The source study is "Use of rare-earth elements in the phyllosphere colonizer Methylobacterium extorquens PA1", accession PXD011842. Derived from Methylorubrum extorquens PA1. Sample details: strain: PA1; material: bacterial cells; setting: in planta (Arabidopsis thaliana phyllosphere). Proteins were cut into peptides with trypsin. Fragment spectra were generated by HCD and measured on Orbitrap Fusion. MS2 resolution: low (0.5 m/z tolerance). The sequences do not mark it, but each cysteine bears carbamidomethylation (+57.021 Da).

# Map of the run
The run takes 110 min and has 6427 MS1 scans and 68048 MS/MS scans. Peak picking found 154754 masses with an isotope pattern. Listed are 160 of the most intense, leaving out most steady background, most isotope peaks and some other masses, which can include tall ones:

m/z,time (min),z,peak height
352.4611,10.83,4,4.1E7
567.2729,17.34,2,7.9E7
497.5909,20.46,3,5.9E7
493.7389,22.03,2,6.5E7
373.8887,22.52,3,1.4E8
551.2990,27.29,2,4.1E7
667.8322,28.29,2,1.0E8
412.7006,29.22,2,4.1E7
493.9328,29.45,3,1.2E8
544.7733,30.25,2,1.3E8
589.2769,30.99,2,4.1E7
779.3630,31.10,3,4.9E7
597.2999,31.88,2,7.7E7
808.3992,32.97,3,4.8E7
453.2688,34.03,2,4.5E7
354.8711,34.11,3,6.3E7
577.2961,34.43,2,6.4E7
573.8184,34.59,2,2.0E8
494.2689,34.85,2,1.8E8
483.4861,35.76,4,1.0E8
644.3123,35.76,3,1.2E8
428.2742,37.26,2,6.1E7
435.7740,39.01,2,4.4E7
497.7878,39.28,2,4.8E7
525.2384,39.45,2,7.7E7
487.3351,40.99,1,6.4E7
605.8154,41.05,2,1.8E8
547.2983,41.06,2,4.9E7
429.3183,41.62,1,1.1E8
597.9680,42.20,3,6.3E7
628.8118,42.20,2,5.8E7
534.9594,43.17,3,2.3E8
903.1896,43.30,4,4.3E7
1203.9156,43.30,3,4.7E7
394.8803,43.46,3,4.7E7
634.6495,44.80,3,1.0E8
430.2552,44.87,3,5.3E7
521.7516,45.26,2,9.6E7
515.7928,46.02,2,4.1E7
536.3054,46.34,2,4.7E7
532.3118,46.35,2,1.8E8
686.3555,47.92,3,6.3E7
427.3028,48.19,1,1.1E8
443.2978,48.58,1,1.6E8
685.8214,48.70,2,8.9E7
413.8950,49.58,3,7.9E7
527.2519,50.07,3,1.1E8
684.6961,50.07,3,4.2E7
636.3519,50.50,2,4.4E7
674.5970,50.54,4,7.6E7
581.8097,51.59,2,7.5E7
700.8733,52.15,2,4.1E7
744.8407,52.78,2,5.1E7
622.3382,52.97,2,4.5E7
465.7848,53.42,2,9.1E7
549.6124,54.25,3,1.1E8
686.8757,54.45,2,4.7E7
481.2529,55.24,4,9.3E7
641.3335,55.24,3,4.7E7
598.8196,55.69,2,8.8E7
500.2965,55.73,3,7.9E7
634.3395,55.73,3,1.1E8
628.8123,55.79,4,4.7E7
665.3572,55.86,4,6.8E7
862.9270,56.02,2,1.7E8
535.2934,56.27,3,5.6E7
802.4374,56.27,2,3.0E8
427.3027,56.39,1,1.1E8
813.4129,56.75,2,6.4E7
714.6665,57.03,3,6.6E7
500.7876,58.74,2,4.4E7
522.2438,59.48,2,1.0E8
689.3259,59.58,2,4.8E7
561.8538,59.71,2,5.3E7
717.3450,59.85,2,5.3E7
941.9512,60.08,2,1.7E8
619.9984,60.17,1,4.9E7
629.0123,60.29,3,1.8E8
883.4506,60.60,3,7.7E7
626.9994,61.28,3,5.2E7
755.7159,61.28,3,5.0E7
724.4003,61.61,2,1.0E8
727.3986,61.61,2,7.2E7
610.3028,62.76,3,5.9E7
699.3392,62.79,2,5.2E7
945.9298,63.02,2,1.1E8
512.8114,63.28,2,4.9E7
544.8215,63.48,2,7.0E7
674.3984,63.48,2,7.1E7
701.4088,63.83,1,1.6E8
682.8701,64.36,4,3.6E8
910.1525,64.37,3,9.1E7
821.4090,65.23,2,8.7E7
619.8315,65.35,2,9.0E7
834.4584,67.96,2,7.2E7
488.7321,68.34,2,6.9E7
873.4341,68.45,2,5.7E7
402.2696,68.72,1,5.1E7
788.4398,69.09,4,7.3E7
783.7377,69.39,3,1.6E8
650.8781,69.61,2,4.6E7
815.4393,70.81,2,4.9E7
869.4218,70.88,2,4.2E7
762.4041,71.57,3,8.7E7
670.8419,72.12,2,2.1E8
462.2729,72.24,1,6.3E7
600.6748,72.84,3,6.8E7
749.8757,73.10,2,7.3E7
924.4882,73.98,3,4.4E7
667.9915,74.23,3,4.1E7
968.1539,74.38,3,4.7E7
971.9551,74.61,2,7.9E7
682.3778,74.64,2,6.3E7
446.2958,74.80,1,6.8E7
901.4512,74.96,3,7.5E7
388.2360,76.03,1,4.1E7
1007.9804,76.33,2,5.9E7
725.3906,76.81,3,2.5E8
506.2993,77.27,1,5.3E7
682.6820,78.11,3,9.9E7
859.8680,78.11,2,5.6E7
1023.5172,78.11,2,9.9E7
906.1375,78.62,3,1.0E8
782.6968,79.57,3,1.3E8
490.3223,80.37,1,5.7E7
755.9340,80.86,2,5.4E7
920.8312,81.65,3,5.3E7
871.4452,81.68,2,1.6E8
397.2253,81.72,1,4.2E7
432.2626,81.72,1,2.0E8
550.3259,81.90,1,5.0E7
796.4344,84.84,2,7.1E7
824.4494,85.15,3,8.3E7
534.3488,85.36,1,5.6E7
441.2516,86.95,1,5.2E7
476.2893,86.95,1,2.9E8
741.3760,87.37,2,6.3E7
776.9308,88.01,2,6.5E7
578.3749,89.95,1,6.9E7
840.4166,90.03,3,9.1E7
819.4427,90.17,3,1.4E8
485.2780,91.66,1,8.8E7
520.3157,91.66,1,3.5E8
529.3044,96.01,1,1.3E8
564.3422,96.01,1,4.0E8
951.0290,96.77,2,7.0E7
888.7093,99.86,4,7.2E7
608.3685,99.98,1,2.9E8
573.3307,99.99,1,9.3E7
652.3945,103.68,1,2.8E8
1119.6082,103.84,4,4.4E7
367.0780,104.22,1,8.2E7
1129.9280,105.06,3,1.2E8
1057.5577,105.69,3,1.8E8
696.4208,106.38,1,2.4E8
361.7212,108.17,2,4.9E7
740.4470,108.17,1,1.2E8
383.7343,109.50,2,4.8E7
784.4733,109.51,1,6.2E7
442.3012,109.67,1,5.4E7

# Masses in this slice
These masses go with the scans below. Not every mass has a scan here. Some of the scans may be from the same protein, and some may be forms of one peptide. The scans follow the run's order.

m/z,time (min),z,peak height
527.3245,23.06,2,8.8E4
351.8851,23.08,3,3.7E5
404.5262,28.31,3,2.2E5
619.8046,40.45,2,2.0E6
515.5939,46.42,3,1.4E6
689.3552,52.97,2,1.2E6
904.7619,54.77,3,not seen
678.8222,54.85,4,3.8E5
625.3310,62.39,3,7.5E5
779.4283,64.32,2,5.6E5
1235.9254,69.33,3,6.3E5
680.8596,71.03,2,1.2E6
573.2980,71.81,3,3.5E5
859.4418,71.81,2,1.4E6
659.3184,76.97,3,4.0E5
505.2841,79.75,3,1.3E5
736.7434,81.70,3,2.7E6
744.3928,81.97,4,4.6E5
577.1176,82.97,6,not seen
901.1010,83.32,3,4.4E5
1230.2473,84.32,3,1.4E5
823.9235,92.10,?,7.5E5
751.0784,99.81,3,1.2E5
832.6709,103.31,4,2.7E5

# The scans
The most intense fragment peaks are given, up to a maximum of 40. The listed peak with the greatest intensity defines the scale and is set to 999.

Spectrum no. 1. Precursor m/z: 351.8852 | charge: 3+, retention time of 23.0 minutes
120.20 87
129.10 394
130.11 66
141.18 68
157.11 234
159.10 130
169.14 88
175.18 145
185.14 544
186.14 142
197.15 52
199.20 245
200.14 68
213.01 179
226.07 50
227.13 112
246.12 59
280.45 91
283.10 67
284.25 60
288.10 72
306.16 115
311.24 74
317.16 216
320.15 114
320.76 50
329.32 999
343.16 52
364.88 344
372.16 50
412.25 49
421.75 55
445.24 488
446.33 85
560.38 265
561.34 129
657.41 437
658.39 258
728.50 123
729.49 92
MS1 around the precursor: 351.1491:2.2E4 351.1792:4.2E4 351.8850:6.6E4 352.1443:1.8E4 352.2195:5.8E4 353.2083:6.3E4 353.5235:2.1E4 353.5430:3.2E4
Call: VLIAPDKAAR [99%]
Annotation: 329.32 is y(6)²⁺; 185.14 is a(2); 445.24 is y(4); 657.41 is y(6); 364.88 is y(7)²⁺; 560.38 is y(5); 199.20 is b(4)²⁺; 157.11 is y(1)-H2O; 317.16 is y(3); 213.01 is b(2); 175.18 is y(1); 159.10 is y(3)²⁺; 561.34 is y(5) 13C; 728.50 is y(7); 446.33 is y(4) 13C; 246.12 is y(2); 412.25 is y(8)-H2O²⁺

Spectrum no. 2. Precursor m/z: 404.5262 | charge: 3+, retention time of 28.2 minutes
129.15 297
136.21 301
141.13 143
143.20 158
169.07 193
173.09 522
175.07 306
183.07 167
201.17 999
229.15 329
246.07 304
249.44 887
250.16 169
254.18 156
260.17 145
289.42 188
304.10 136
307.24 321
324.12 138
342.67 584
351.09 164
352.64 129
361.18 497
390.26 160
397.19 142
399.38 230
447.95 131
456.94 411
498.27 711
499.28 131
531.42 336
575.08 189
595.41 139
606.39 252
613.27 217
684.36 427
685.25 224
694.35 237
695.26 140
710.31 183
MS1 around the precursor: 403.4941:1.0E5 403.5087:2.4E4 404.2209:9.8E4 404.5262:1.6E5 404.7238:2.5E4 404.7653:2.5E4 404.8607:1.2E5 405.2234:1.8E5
Call: EGLDIADHGER [99%]
Annotation: 498.27 is y(4); 342.67 is y(6)²⁺; 361.18 is y(3); 684.36 is y(6); 456.94 is y(8)²⁺; 229.15 is y(6)³⁺; 307.24 is y(5)²⁺; 175.07 is y(1); 399.38 is y(7)²⁺; 685.25 is y(6) 13C; 613.27 is y(5); 169.07 is b(2)-H2O; 397.19 is b(4)-H2O; 304.10 is y(2); 499.28 is y(4) 13C

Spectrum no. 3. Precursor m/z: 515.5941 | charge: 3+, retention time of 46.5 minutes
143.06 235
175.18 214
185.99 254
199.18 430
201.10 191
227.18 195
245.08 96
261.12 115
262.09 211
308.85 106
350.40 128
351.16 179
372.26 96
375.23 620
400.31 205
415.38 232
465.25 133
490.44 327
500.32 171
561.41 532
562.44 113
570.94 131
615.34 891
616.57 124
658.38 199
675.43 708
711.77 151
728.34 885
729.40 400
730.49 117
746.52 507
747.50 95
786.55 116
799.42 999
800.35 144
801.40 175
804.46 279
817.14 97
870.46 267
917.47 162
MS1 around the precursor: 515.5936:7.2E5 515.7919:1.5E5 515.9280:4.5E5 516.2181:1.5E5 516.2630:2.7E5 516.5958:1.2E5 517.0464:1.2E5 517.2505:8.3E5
Call: DRVEDLAANADLSR [99%]
Annotation: 799.42 is b(7); 615.34 is b(5); 728.34 is b(6); 675.43 is y(6); 375.23 is y(3); 561.41 is y(5); 746.52 is y(7); 729.40 is b(6) 13C; 490.44 is y(4); 870.46 is b(8); 175.18 is y(1); 262.09 is y(2); 400.31 is b(7)²⁺ or y(8)-H2O²⁺; 658.38 is y(6)-NH3; 500.32 is b(4); 800.35 is b(7) 13C; 562.44 is y(5) 13C; 747.50 is y(7) 13C

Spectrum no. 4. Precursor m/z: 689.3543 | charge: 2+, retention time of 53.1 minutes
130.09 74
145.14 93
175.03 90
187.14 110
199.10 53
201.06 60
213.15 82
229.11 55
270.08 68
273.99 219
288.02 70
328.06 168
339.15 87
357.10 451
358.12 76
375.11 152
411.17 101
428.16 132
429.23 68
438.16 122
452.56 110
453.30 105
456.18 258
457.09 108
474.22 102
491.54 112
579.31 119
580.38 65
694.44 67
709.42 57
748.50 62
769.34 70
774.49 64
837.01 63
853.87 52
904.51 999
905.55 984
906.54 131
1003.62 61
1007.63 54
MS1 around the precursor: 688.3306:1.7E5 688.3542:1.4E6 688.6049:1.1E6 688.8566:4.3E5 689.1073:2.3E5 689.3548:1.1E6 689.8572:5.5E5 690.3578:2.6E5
Call: SGETVPIDAAYVR [99%]
Annotation: 904.51 is y(8); 357.10 is b(4)-H2O; 456.18 is b(5)-H2O; 273.99 is b(3); 375.11 is b(4); 579.31 is y(5); 457.09 is b(5)-H2O 13C; 474.22 is b(5); 145.14 is b(2); 175.03 is y(1); 358.12 is b(4)-H2O 13C; 694.44 is y(6); 1003.62 is y(9)

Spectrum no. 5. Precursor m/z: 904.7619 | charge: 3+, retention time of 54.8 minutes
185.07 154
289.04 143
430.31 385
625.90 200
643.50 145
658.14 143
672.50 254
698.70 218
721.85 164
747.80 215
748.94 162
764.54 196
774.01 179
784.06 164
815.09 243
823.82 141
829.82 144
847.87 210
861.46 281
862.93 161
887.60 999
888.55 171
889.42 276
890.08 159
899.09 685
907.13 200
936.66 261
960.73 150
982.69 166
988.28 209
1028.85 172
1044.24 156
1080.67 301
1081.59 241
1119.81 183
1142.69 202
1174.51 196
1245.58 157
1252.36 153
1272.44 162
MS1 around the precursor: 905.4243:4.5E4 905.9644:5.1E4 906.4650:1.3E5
Call: RAGSEEAWTWASDGKGSYTLEPASR [90%]
Annotation: 887.60 is b(8); 899.09 is parent-H2O³⁺; 430.31 is y(4); 1080.67 is y(10); 936.66 is y(8); 672.50 is y(6); 1081.59 is y(10) 13C; 1174.51 is b(10); 888.55 is b(8) 13C; 862.93 is y(16)²⁺; 1245.58 is b(11); 658.14 is b(12)-H2O²⁺

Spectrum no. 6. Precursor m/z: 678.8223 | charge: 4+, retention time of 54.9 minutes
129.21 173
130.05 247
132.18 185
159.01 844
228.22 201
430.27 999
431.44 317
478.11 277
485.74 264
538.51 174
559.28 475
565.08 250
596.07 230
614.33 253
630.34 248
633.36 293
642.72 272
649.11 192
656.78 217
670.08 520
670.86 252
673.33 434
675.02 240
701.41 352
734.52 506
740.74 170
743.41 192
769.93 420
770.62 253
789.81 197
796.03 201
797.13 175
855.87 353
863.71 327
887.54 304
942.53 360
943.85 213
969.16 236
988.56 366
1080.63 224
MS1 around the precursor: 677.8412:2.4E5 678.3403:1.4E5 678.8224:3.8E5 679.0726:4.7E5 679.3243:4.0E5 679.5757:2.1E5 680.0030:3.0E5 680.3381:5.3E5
The same neutral mass as scan 5, in a different charge state and at about the same time. Recurring here: that scan's b(8), y(4) and y(10).
Call: RAGSEEAWTWASDGKGSYTLEPASR [90%]
Annotation: 430.27 is y(4); 159.01 is imm. W; 734.52 is y(14)²⁺; 559.28 is y(5); 769.93 is y(15)²⁺; 988.56 is b(9); 701.41 is b(7); 431.44 is y(4) 13C; 887.54 is b(8); 633.36 is y(12)²⁺; 630.34 is b(6); 1080.63 is y(10); 228.22 is b(2); 129.21 is a(1)

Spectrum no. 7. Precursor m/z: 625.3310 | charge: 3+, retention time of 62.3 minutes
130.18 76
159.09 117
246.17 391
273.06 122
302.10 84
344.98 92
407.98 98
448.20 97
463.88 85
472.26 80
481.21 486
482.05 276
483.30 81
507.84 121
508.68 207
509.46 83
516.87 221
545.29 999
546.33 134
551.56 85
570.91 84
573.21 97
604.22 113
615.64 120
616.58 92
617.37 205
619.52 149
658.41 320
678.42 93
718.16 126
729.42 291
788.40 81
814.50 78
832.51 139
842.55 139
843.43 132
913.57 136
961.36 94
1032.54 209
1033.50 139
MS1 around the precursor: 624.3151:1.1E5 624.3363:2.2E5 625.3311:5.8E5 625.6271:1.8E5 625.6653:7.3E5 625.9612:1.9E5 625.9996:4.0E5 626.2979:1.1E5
Call: RFEALTNEALALPSDAR [99%]
Annotation: 545.29 is y(5); 481.21 is b(8)²⁺; 246.17 is y(2); 658.41 is y(6); 729.42 is y(7); 516.87 is b(9)²⁺; 1032.54 is b(9); 617.37 is b(5); 619.52 is parent-H2O³⁺; 832.51 is b(7); 842.55 is y(8); 1033.50 is b(9) 13C; 913.57 is y(9); 546.33 is y(5) 13C; 507.84 is b(9)-H2O²⁺; 448.20 is y(4); 573.21 is b(10)²⁺; 961.36 is b(8); 472.26 is b(8)-H2O²⁺; 814.50 is b(7)-H2O

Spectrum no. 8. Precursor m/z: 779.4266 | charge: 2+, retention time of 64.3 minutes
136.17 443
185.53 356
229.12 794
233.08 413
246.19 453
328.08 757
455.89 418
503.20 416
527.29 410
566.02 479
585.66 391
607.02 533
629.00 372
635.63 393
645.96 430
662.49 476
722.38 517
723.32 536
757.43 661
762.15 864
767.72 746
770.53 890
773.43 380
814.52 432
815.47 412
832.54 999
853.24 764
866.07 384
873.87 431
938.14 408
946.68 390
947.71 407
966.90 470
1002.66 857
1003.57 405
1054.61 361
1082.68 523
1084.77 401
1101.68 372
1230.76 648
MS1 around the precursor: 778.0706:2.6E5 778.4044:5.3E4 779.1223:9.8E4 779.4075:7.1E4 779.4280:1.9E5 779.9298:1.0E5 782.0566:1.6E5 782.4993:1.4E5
Call: DLVEVGIGLTREEK [99%]
Annotation: 832.54 is y(7); 770.53 is parent-H2O²⁺; 1002.66 is y(9); 229.12 is b(2); 1230.76 is y(11); 662.49 is y(5); 1003.57 is y(9) 13C; 1101.68 is y(10)

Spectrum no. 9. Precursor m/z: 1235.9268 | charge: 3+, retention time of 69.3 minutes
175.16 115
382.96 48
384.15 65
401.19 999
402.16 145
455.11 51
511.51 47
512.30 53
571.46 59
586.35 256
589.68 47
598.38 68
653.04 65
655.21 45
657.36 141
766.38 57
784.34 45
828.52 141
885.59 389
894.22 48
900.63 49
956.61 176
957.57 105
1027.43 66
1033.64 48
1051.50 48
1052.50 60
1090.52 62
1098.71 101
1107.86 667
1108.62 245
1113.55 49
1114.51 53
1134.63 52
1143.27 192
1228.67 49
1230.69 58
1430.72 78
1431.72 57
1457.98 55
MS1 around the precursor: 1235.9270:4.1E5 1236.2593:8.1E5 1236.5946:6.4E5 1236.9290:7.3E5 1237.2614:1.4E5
Call: QTNTTGNTVDYIIAPGATGADTITTNSAAGGNAGQPER [90%]
Annotation: 401.19 is y(3); 1107.86 is y(24)²⁺; 885.59 is y(9); 586.35 is y(5); 1143.27 is y(25)²⁺; 956.61 is y(10); 402.16 is y(3) 13C; 828.52 is y(8); 657.36 is y(6); 175.16 is y(1); 957.57 is y(10) 13C; 1098.71 is y(24)-H2O²⁺; 1430.72 is y(15); 1027.43 is y(11); 384.15 is y(3)-NH3; 1230.69 is b(25)-H2O²⁺; 1431.72 is y(15) 13C; 1114.51 is y(12); 512.30 is y(4)-NH3; 1228.67 is y(13)

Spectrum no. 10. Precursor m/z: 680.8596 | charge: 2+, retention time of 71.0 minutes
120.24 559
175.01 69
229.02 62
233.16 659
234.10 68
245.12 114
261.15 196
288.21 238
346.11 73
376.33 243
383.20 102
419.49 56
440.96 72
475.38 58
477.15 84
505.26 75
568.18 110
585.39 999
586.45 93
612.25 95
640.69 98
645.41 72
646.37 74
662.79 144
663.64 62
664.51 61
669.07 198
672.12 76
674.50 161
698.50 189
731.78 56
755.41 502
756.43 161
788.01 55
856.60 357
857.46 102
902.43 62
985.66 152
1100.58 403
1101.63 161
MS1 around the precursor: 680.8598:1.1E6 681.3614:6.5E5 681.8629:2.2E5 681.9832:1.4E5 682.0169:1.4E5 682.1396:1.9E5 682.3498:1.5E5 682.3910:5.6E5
Call: FLDETGLPAELR [99%]
Annotation: 585.39 is y(5); 233.16 is a(2); 755.41 is y(7); 1100.58 is y(10); 856.60 is y(8); 376.33 is b(3); 288.21 is y(2); 261.15 is b(2); 698.50 is y(6); 756.43 is y(7) 13C; 1101.63 is y(10) 13C; 985.66 is y(9); 857.46 is y(8) 13C; 586.45 is y(5) 13C; 477.15 is a(4); 672.12 is parent-H2O²⁺; 505.26 is b(4); 646.37 is b(6)-NH3; 645.41 is b(6)-H2O; 175.01 is y(1)

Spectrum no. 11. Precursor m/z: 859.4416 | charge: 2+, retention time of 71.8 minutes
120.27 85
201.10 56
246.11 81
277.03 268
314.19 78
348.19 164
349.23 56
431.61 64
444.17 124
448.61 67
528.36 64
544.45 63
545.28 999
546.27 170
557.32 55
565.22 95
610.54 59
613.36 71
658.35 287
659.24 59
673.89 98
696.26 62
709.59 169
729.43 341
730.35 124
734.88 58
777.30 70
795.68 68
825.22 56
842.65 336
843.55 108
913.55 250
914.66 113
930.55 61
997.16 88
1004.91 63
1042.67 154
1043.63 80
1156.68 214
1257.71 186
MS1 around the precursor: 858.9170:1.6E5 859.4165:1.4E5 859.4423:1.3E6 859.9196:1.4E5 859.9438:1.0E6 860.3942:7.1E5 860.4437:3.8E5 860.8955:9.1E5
Against scan 7, the neutral mass is about 156.10 Da lighter. Recurring here: that scan's y(2), y(5), y(7), y(8) and y(9).
Call: FEALTNEALALPSDAR [99%]
Annotation: 545.28 is y(5); 729.43 is y(7); 842.65 is y(8); 658.35 is y(6) or b(6)-H2O; 277.03 is b(2); 913.55 is y(9); 1156.68 is y(11); 1257.71 is y(12); 546.27 is y(5) 13C; 348.19 is b(3); 1042.67 is y(10); 730.35 is y(7) 13C; 914.66 is y(9) 13C; 843.55 is y(8) 13C; 246.11 is y(2); 528.36 is y(5)-NH3; 544.45 is b(5)-H2O

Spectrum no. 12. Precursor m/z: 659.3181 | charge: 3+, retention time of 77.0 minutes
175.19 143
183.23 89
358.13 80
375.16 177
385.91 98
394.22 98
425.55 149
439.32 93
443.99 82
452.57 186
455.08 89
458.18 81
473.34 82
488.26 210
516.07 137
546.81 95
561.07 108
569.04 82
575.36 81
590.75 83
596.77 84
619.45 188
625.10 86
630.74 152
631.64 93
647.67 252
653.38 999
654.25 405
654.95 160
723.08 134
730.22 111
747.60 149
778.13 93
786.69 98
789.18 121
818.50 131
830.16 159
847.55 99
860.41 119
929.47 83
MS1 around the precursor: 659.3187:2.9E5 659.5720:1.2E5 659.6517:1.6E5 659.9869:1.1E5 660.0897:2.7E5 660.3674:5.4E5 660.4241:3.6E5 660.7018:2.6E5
Call: AAAGLVAACQSLDDDAASAAK [50%]
Annotation: 653.38 is parent-H2O³⁺; 747.60 is y(15)²⁺; 730.22 is b(15)²⁺ or y(8)-H2O; 596.77 is y(12)²⁺; 358.13 is y(4)-H2O

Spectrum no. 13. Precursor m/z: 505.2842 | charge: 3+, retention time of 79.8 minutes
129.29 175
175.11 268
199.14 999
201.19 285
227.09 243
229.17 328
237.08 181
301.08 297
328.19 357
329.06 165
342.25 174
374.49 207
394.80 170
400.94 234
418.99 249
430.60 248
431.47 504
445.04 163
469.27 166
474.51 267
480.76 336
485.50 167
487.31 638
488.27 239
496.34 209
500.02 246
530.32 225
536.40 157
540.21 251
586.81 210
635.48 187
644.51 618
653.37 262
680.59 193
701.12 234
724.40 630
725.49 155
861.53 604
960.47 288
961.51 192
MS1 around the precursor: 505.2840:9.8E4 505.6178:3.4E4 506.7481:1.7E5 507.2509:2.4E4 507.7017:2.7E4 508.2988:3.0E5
Call: LLDLVVHALYSDR [99%]
Annotation: 199.14 is a(2); 724.40 is y(6); 644.51 is y(11)²⁺; 861.53 is b(8); 431.47 is b(8)²⁺ or y(7)²⁺; 480.76 is y(8)²⁺; 960.47 is y(8); 175.11 is y(1); 653.37 is b(6) or y(5); 540.21 is y(4); 227.09 is b(2); 701.12 is y(12)²⁺; 530.32 is y(9)²⁺; 586.81 is y(10)²⁺; 961.51 is y(8) 13C; 635.48 is y(11)-H2O²⁺ or b(6)-H2O; 342.25 is b(3); 536.40 is b(5)-H2O; 725.49 is y(6) 13C

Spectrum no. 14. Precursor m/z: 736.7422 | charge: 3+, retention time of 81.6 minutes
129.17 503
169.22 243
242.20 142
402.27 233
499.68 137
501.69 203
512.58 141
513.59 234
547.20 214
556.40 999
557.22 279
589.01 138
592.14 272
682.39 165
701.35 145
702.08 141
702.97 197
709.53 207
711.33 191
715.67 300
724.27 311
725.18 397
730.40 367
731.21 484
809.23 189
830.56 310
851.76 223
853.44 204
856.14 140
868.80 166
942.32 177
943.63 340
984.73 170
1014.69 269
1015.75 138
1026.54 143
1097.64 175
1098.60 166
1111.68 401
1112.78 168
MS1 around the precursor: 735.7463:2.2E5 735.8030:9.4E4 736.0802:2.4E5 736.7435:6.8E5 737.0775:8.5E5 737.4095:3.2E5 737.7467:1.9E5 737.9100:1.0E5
Call: LKPEGETAEAAPALDTLVAALK [90%]
Annotation: 556.40 is y(11)²⁺; 129.17 is y(1)-H2O; 1111.68 is y(11); 943.63 is y(9); 830.56 is y(8); 715.67 is y(7); 592.14 is y(12)²⁺; 1014.69 is y(10); 402.27 is y(4); 1097.64 is b(11); 1112.78 is y(11) 13C; 1026.54 is b(10); 242.20 is b(2); 589.01 is b(12)-H2O²⁺; 1015.75 is y(10) 13C

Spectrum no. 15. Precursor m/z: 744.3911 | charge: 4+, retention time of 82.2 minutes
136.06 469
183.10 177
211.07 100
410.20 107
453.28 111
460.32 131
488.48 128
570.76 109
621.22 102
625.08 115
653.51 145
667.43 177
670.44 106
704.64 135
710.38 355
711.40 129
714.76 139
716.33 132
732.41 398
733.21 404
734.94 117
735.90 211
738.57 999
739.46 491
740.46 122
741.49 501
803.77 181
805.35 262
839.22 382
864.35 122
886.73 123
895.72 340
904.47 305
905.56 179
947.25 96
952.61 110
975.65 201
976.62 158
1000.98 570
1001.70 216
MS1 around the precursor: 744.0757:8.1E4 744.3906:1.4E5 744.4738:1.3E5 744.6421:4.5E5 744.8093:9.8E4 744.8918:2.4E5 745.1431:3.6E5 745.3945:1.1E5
Call: RITVAEAYAPLIAEESDKLVDDDALTR [90%]
Annotation: 1000.98 is y(18)²⁺; 741.49 is b(7); 136.06 is imm. Y; 839.22 is y(15)²⁺ or b(23)³⁺; 895.72 is y(16)²⁺; 904.47 is y(8) or b(8); 805.35 is y(7); 975.65 is b(9); 803.77 is y(14)²⁺; 667.43 is y(18)³⁺; 976.62 is b(9) 13C; 653.51 is b(18)³⁺ or b(6)-NH3; 460.32 is y(4); 488.48 is b(9)²⁺; 670.44 is b(6)

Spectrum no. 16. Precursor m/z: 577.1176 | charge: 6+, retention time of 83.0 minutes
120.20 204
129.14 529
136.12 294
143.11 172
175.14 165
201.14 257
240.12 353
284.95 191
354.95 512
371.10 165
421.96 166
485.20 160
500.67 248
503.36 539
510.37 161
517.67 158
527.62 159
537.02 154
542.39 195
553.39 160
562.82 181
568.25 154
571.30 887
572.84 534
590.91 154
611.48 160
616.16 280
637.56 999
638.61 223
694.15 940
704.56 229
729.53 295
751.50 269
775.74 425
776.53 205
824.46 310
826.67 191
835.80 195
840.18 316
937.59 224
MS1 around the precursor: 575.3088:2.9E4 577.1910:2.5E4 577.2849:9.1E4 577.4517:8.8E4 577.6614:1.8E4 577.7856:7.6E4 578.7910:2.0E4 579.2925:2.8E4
Call: EQPGTDIVLHMKEDADEYLESYRLDHVVR [90%]
Annotation: 637.56 is y(10)²⁺; 694.15 is y(11)²⁺; 572.84 is y(9)²⁺; 354.95 is b(3); 775.74 is y(12)²⁺; 240.12 is b(2)-H2O; 840.18 is y(13)²⁺ or b(8); 136.12 is imm. Y; 835.80 is y(20)³⁺; 175.14 is y(1); 510.37 is y(4); 485.20 is a(5); 611.48 is b(11)²⁺

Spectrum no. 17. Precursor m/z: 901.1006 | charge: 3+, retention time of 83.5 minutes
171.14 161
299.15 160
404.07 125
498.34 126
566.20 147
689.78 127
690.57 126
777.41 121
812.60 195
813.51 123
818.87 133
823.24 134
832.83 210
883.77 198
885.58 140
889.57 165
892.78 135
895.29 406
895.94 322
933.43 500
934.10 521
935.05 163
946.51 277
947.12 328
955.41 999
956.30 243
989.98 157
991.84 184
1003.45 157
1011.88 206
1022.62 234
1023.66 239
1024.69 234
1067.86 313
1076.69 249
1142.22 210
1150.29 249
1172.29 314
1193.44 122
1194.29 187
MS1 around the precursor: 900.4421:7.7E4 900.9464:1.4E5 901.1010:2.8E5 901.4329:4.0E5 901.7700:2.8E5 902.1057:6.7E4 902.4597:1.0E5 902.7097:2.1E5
Call: no confident match

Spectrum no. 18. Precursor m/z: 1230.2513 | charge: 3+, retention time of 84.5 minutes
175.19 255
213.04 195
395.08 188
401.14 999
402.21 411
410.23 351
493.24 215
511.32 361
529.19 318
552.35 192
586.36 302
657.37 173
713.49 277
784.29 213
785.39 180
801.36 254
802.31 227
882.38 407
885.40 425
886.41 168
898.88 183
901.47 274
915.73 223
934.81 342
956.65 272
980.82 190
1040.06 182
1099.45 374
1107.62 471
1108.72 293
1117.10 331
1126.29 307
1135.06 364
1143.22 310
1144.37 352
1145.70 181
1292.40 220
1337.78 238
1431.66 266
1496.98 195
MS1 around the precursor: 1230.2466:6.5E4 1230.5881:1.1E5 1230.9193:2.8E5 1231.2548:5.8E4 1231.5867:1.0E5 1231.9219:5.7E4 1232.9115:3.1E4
Against scan 9, this peptide measures about 17.03 Da lighter. Shared peaks include that scan's y(1), y(3), y(5), y(6), y(9), y(24)²⁺ and y(25)²⁺.
Call: (pyro)-QTNTTGNTVDYIIAPGATGADTITTNSAAGGNAGQPER [90%]
Annotation: 401.14 is y(3); 1107.62 is y(24)²⁺; 885.40 is y(9); 882.38 is b(9)-H2O; 511.32 is b(5)-H2O or y(4)-H2O; 410.23 is b(4)-H2O; 529.19 is y(4) or b(5); 1143.22 is y(25)²⁺; 586.36 is y(5); 901.47 is b(18)²⁺; 956.65 is y(10) or b(20)-H2O²⁺; 1431.66 is b(30)²⁺; 175.19 is y(1); 801.36 is b(8); 1337.78 is y(28)²⁺; 915.73 is y(19)²⁺; 784.29 is b(8)-NH3; 213.04 is b(2); 657.37 is y(6); 886.41 is y(9) 13C

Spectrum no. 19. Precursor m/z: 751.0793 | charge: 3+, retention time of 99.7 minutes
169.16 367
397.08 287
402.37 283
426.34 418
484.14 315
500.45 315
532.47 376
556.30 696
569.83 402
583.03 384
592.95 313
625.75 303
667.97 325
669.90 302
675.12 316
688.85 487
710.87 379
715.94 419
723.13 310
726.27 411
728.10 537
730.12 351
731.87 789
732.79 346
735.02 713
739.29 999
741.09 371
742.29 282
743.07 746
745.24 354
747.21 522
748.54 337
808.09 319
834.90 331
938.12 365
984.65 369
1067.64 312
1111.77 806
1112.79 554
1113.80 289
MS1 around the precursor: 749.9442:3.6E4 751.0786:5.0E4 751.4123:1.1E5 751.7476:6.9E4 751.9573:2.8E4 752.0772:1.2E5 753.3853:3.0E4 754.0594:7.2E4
Call: no reliable match

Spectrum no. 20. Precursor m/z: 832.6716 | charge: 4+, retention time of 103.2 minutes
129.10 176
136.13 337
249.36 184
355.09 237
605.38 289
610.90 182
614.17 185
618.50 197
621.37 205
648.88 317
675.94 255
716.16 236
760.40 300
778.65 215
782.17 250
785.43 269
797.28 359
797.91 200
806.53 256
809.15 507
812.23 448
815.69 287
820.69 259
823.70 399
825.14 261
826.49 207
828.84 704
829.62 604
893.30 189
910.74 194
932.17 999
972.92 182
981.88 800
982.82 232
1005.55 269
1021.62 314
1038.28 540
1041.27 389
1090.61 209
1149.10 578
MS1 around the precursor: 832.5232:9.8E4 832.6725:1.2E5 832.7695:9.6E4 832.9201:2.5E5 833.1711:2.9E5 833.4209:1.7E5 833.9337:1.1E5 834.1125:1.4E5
Call: MKPEQEAIYYLVADDVEALKNSAQLEGFR [90%]
Annotation: 932.17 is y(17)²⁺; 981.88 is y(18)²⁺; 1038.28 is y(19)²⁺; 797.28 is b(7)-NH3; 136.13 is imm. Y; 1021.62 is y(9); 1090.61 is b(9); 826.49 is b(14)²⁺; 621.37 is y(5); 614.17 is b(5)

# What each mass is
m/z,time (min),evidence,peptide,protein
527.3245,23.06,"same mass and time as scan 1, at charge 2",VLIAPDKAAR,htpG
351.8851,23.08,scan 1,VLIAPDKAAR,htpG
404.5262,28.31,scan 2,EGLDIADHGER,amtB
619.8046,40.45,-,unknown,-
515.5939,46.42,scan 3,DRVEDLAANADLSR,hslU
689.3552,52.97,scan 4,SGETVPIDAAYVR,hslU
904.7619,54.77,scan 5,RAGSEEAWTWASDGKGSYTLEPASR,htpG
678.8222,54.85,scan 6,RAGSEEAWTWASDGKGSYTLEPASR,htpG
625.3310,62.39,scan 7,RFEALTNEALALPSDAR,htpG
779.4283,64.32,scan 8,DLVEVGIGLTREEK,hslU
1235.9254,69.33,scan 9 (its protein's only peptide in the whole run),QTNTTGNTVDYIIAPGATGADTITTNSAAGGNAGQPER,Uncharacterized protein (A0AAX3W965) (rests on one peptide)
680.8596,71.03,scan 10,FLDETGLPAELR,histidine kinase (A0A2N9AQJ6)
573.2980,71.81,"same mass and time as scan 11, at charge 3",FEALTNEALALPSDAR,htpG
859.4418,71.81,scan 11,FEALTNEALALPSDAR,htpG
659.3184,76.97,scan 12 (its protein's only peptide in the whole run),AAAGLVAACQSLDDDAASAAK (only a guess),"Uncharacterized protein (A0AAX3WJ37), if the peptide is right (rests on one peptide)"
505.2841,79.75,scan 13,LLDLVVHALYSDR,htpG
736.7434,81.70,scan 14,LKPEGETAEAAPALDTLVAALK,htpG
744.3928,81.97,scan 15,RITVAEAYAPLIAEESDKLVDDDALTR,hslU
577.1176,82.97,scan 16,EQPGTDIVLHMKEDADEYLESYRLDHVVR,htpG
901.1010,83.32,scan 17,unknown,-
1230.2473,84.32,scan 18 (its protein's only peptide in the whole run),(pyro)-QTNTTGNTVDYIIAPGATGADTITTNSAAGGNAGQPER,Uncharacterized protein (A0AAX3W965) (rests on one peptide)
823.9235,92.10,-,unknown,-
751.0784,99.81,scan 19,unknown,-
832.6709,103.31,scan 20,MKPEQEAIYYLVADDVEALKNSAQLEGFR,htpG

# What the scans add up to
- Scans 1, 5, 6, 7, 11, 13, 14, 16 and 20: 8 peptides of Chaperone protein HtpG (htpG, A9W1H7, Methylorubrum extorquens). These scans cover residues 17-29, 48-74, 148-201, 417-445 and 487-508 of its 626 residues.
- Scans 3, 4, 8 and 15: 4 peptides of ATP-dependent protease ATPase subunit HslU (hslU, A9W0F3, Methylorubrum extorquens). These scans cover residues 102-115, 209-235 and 408-434 of its 437 residues.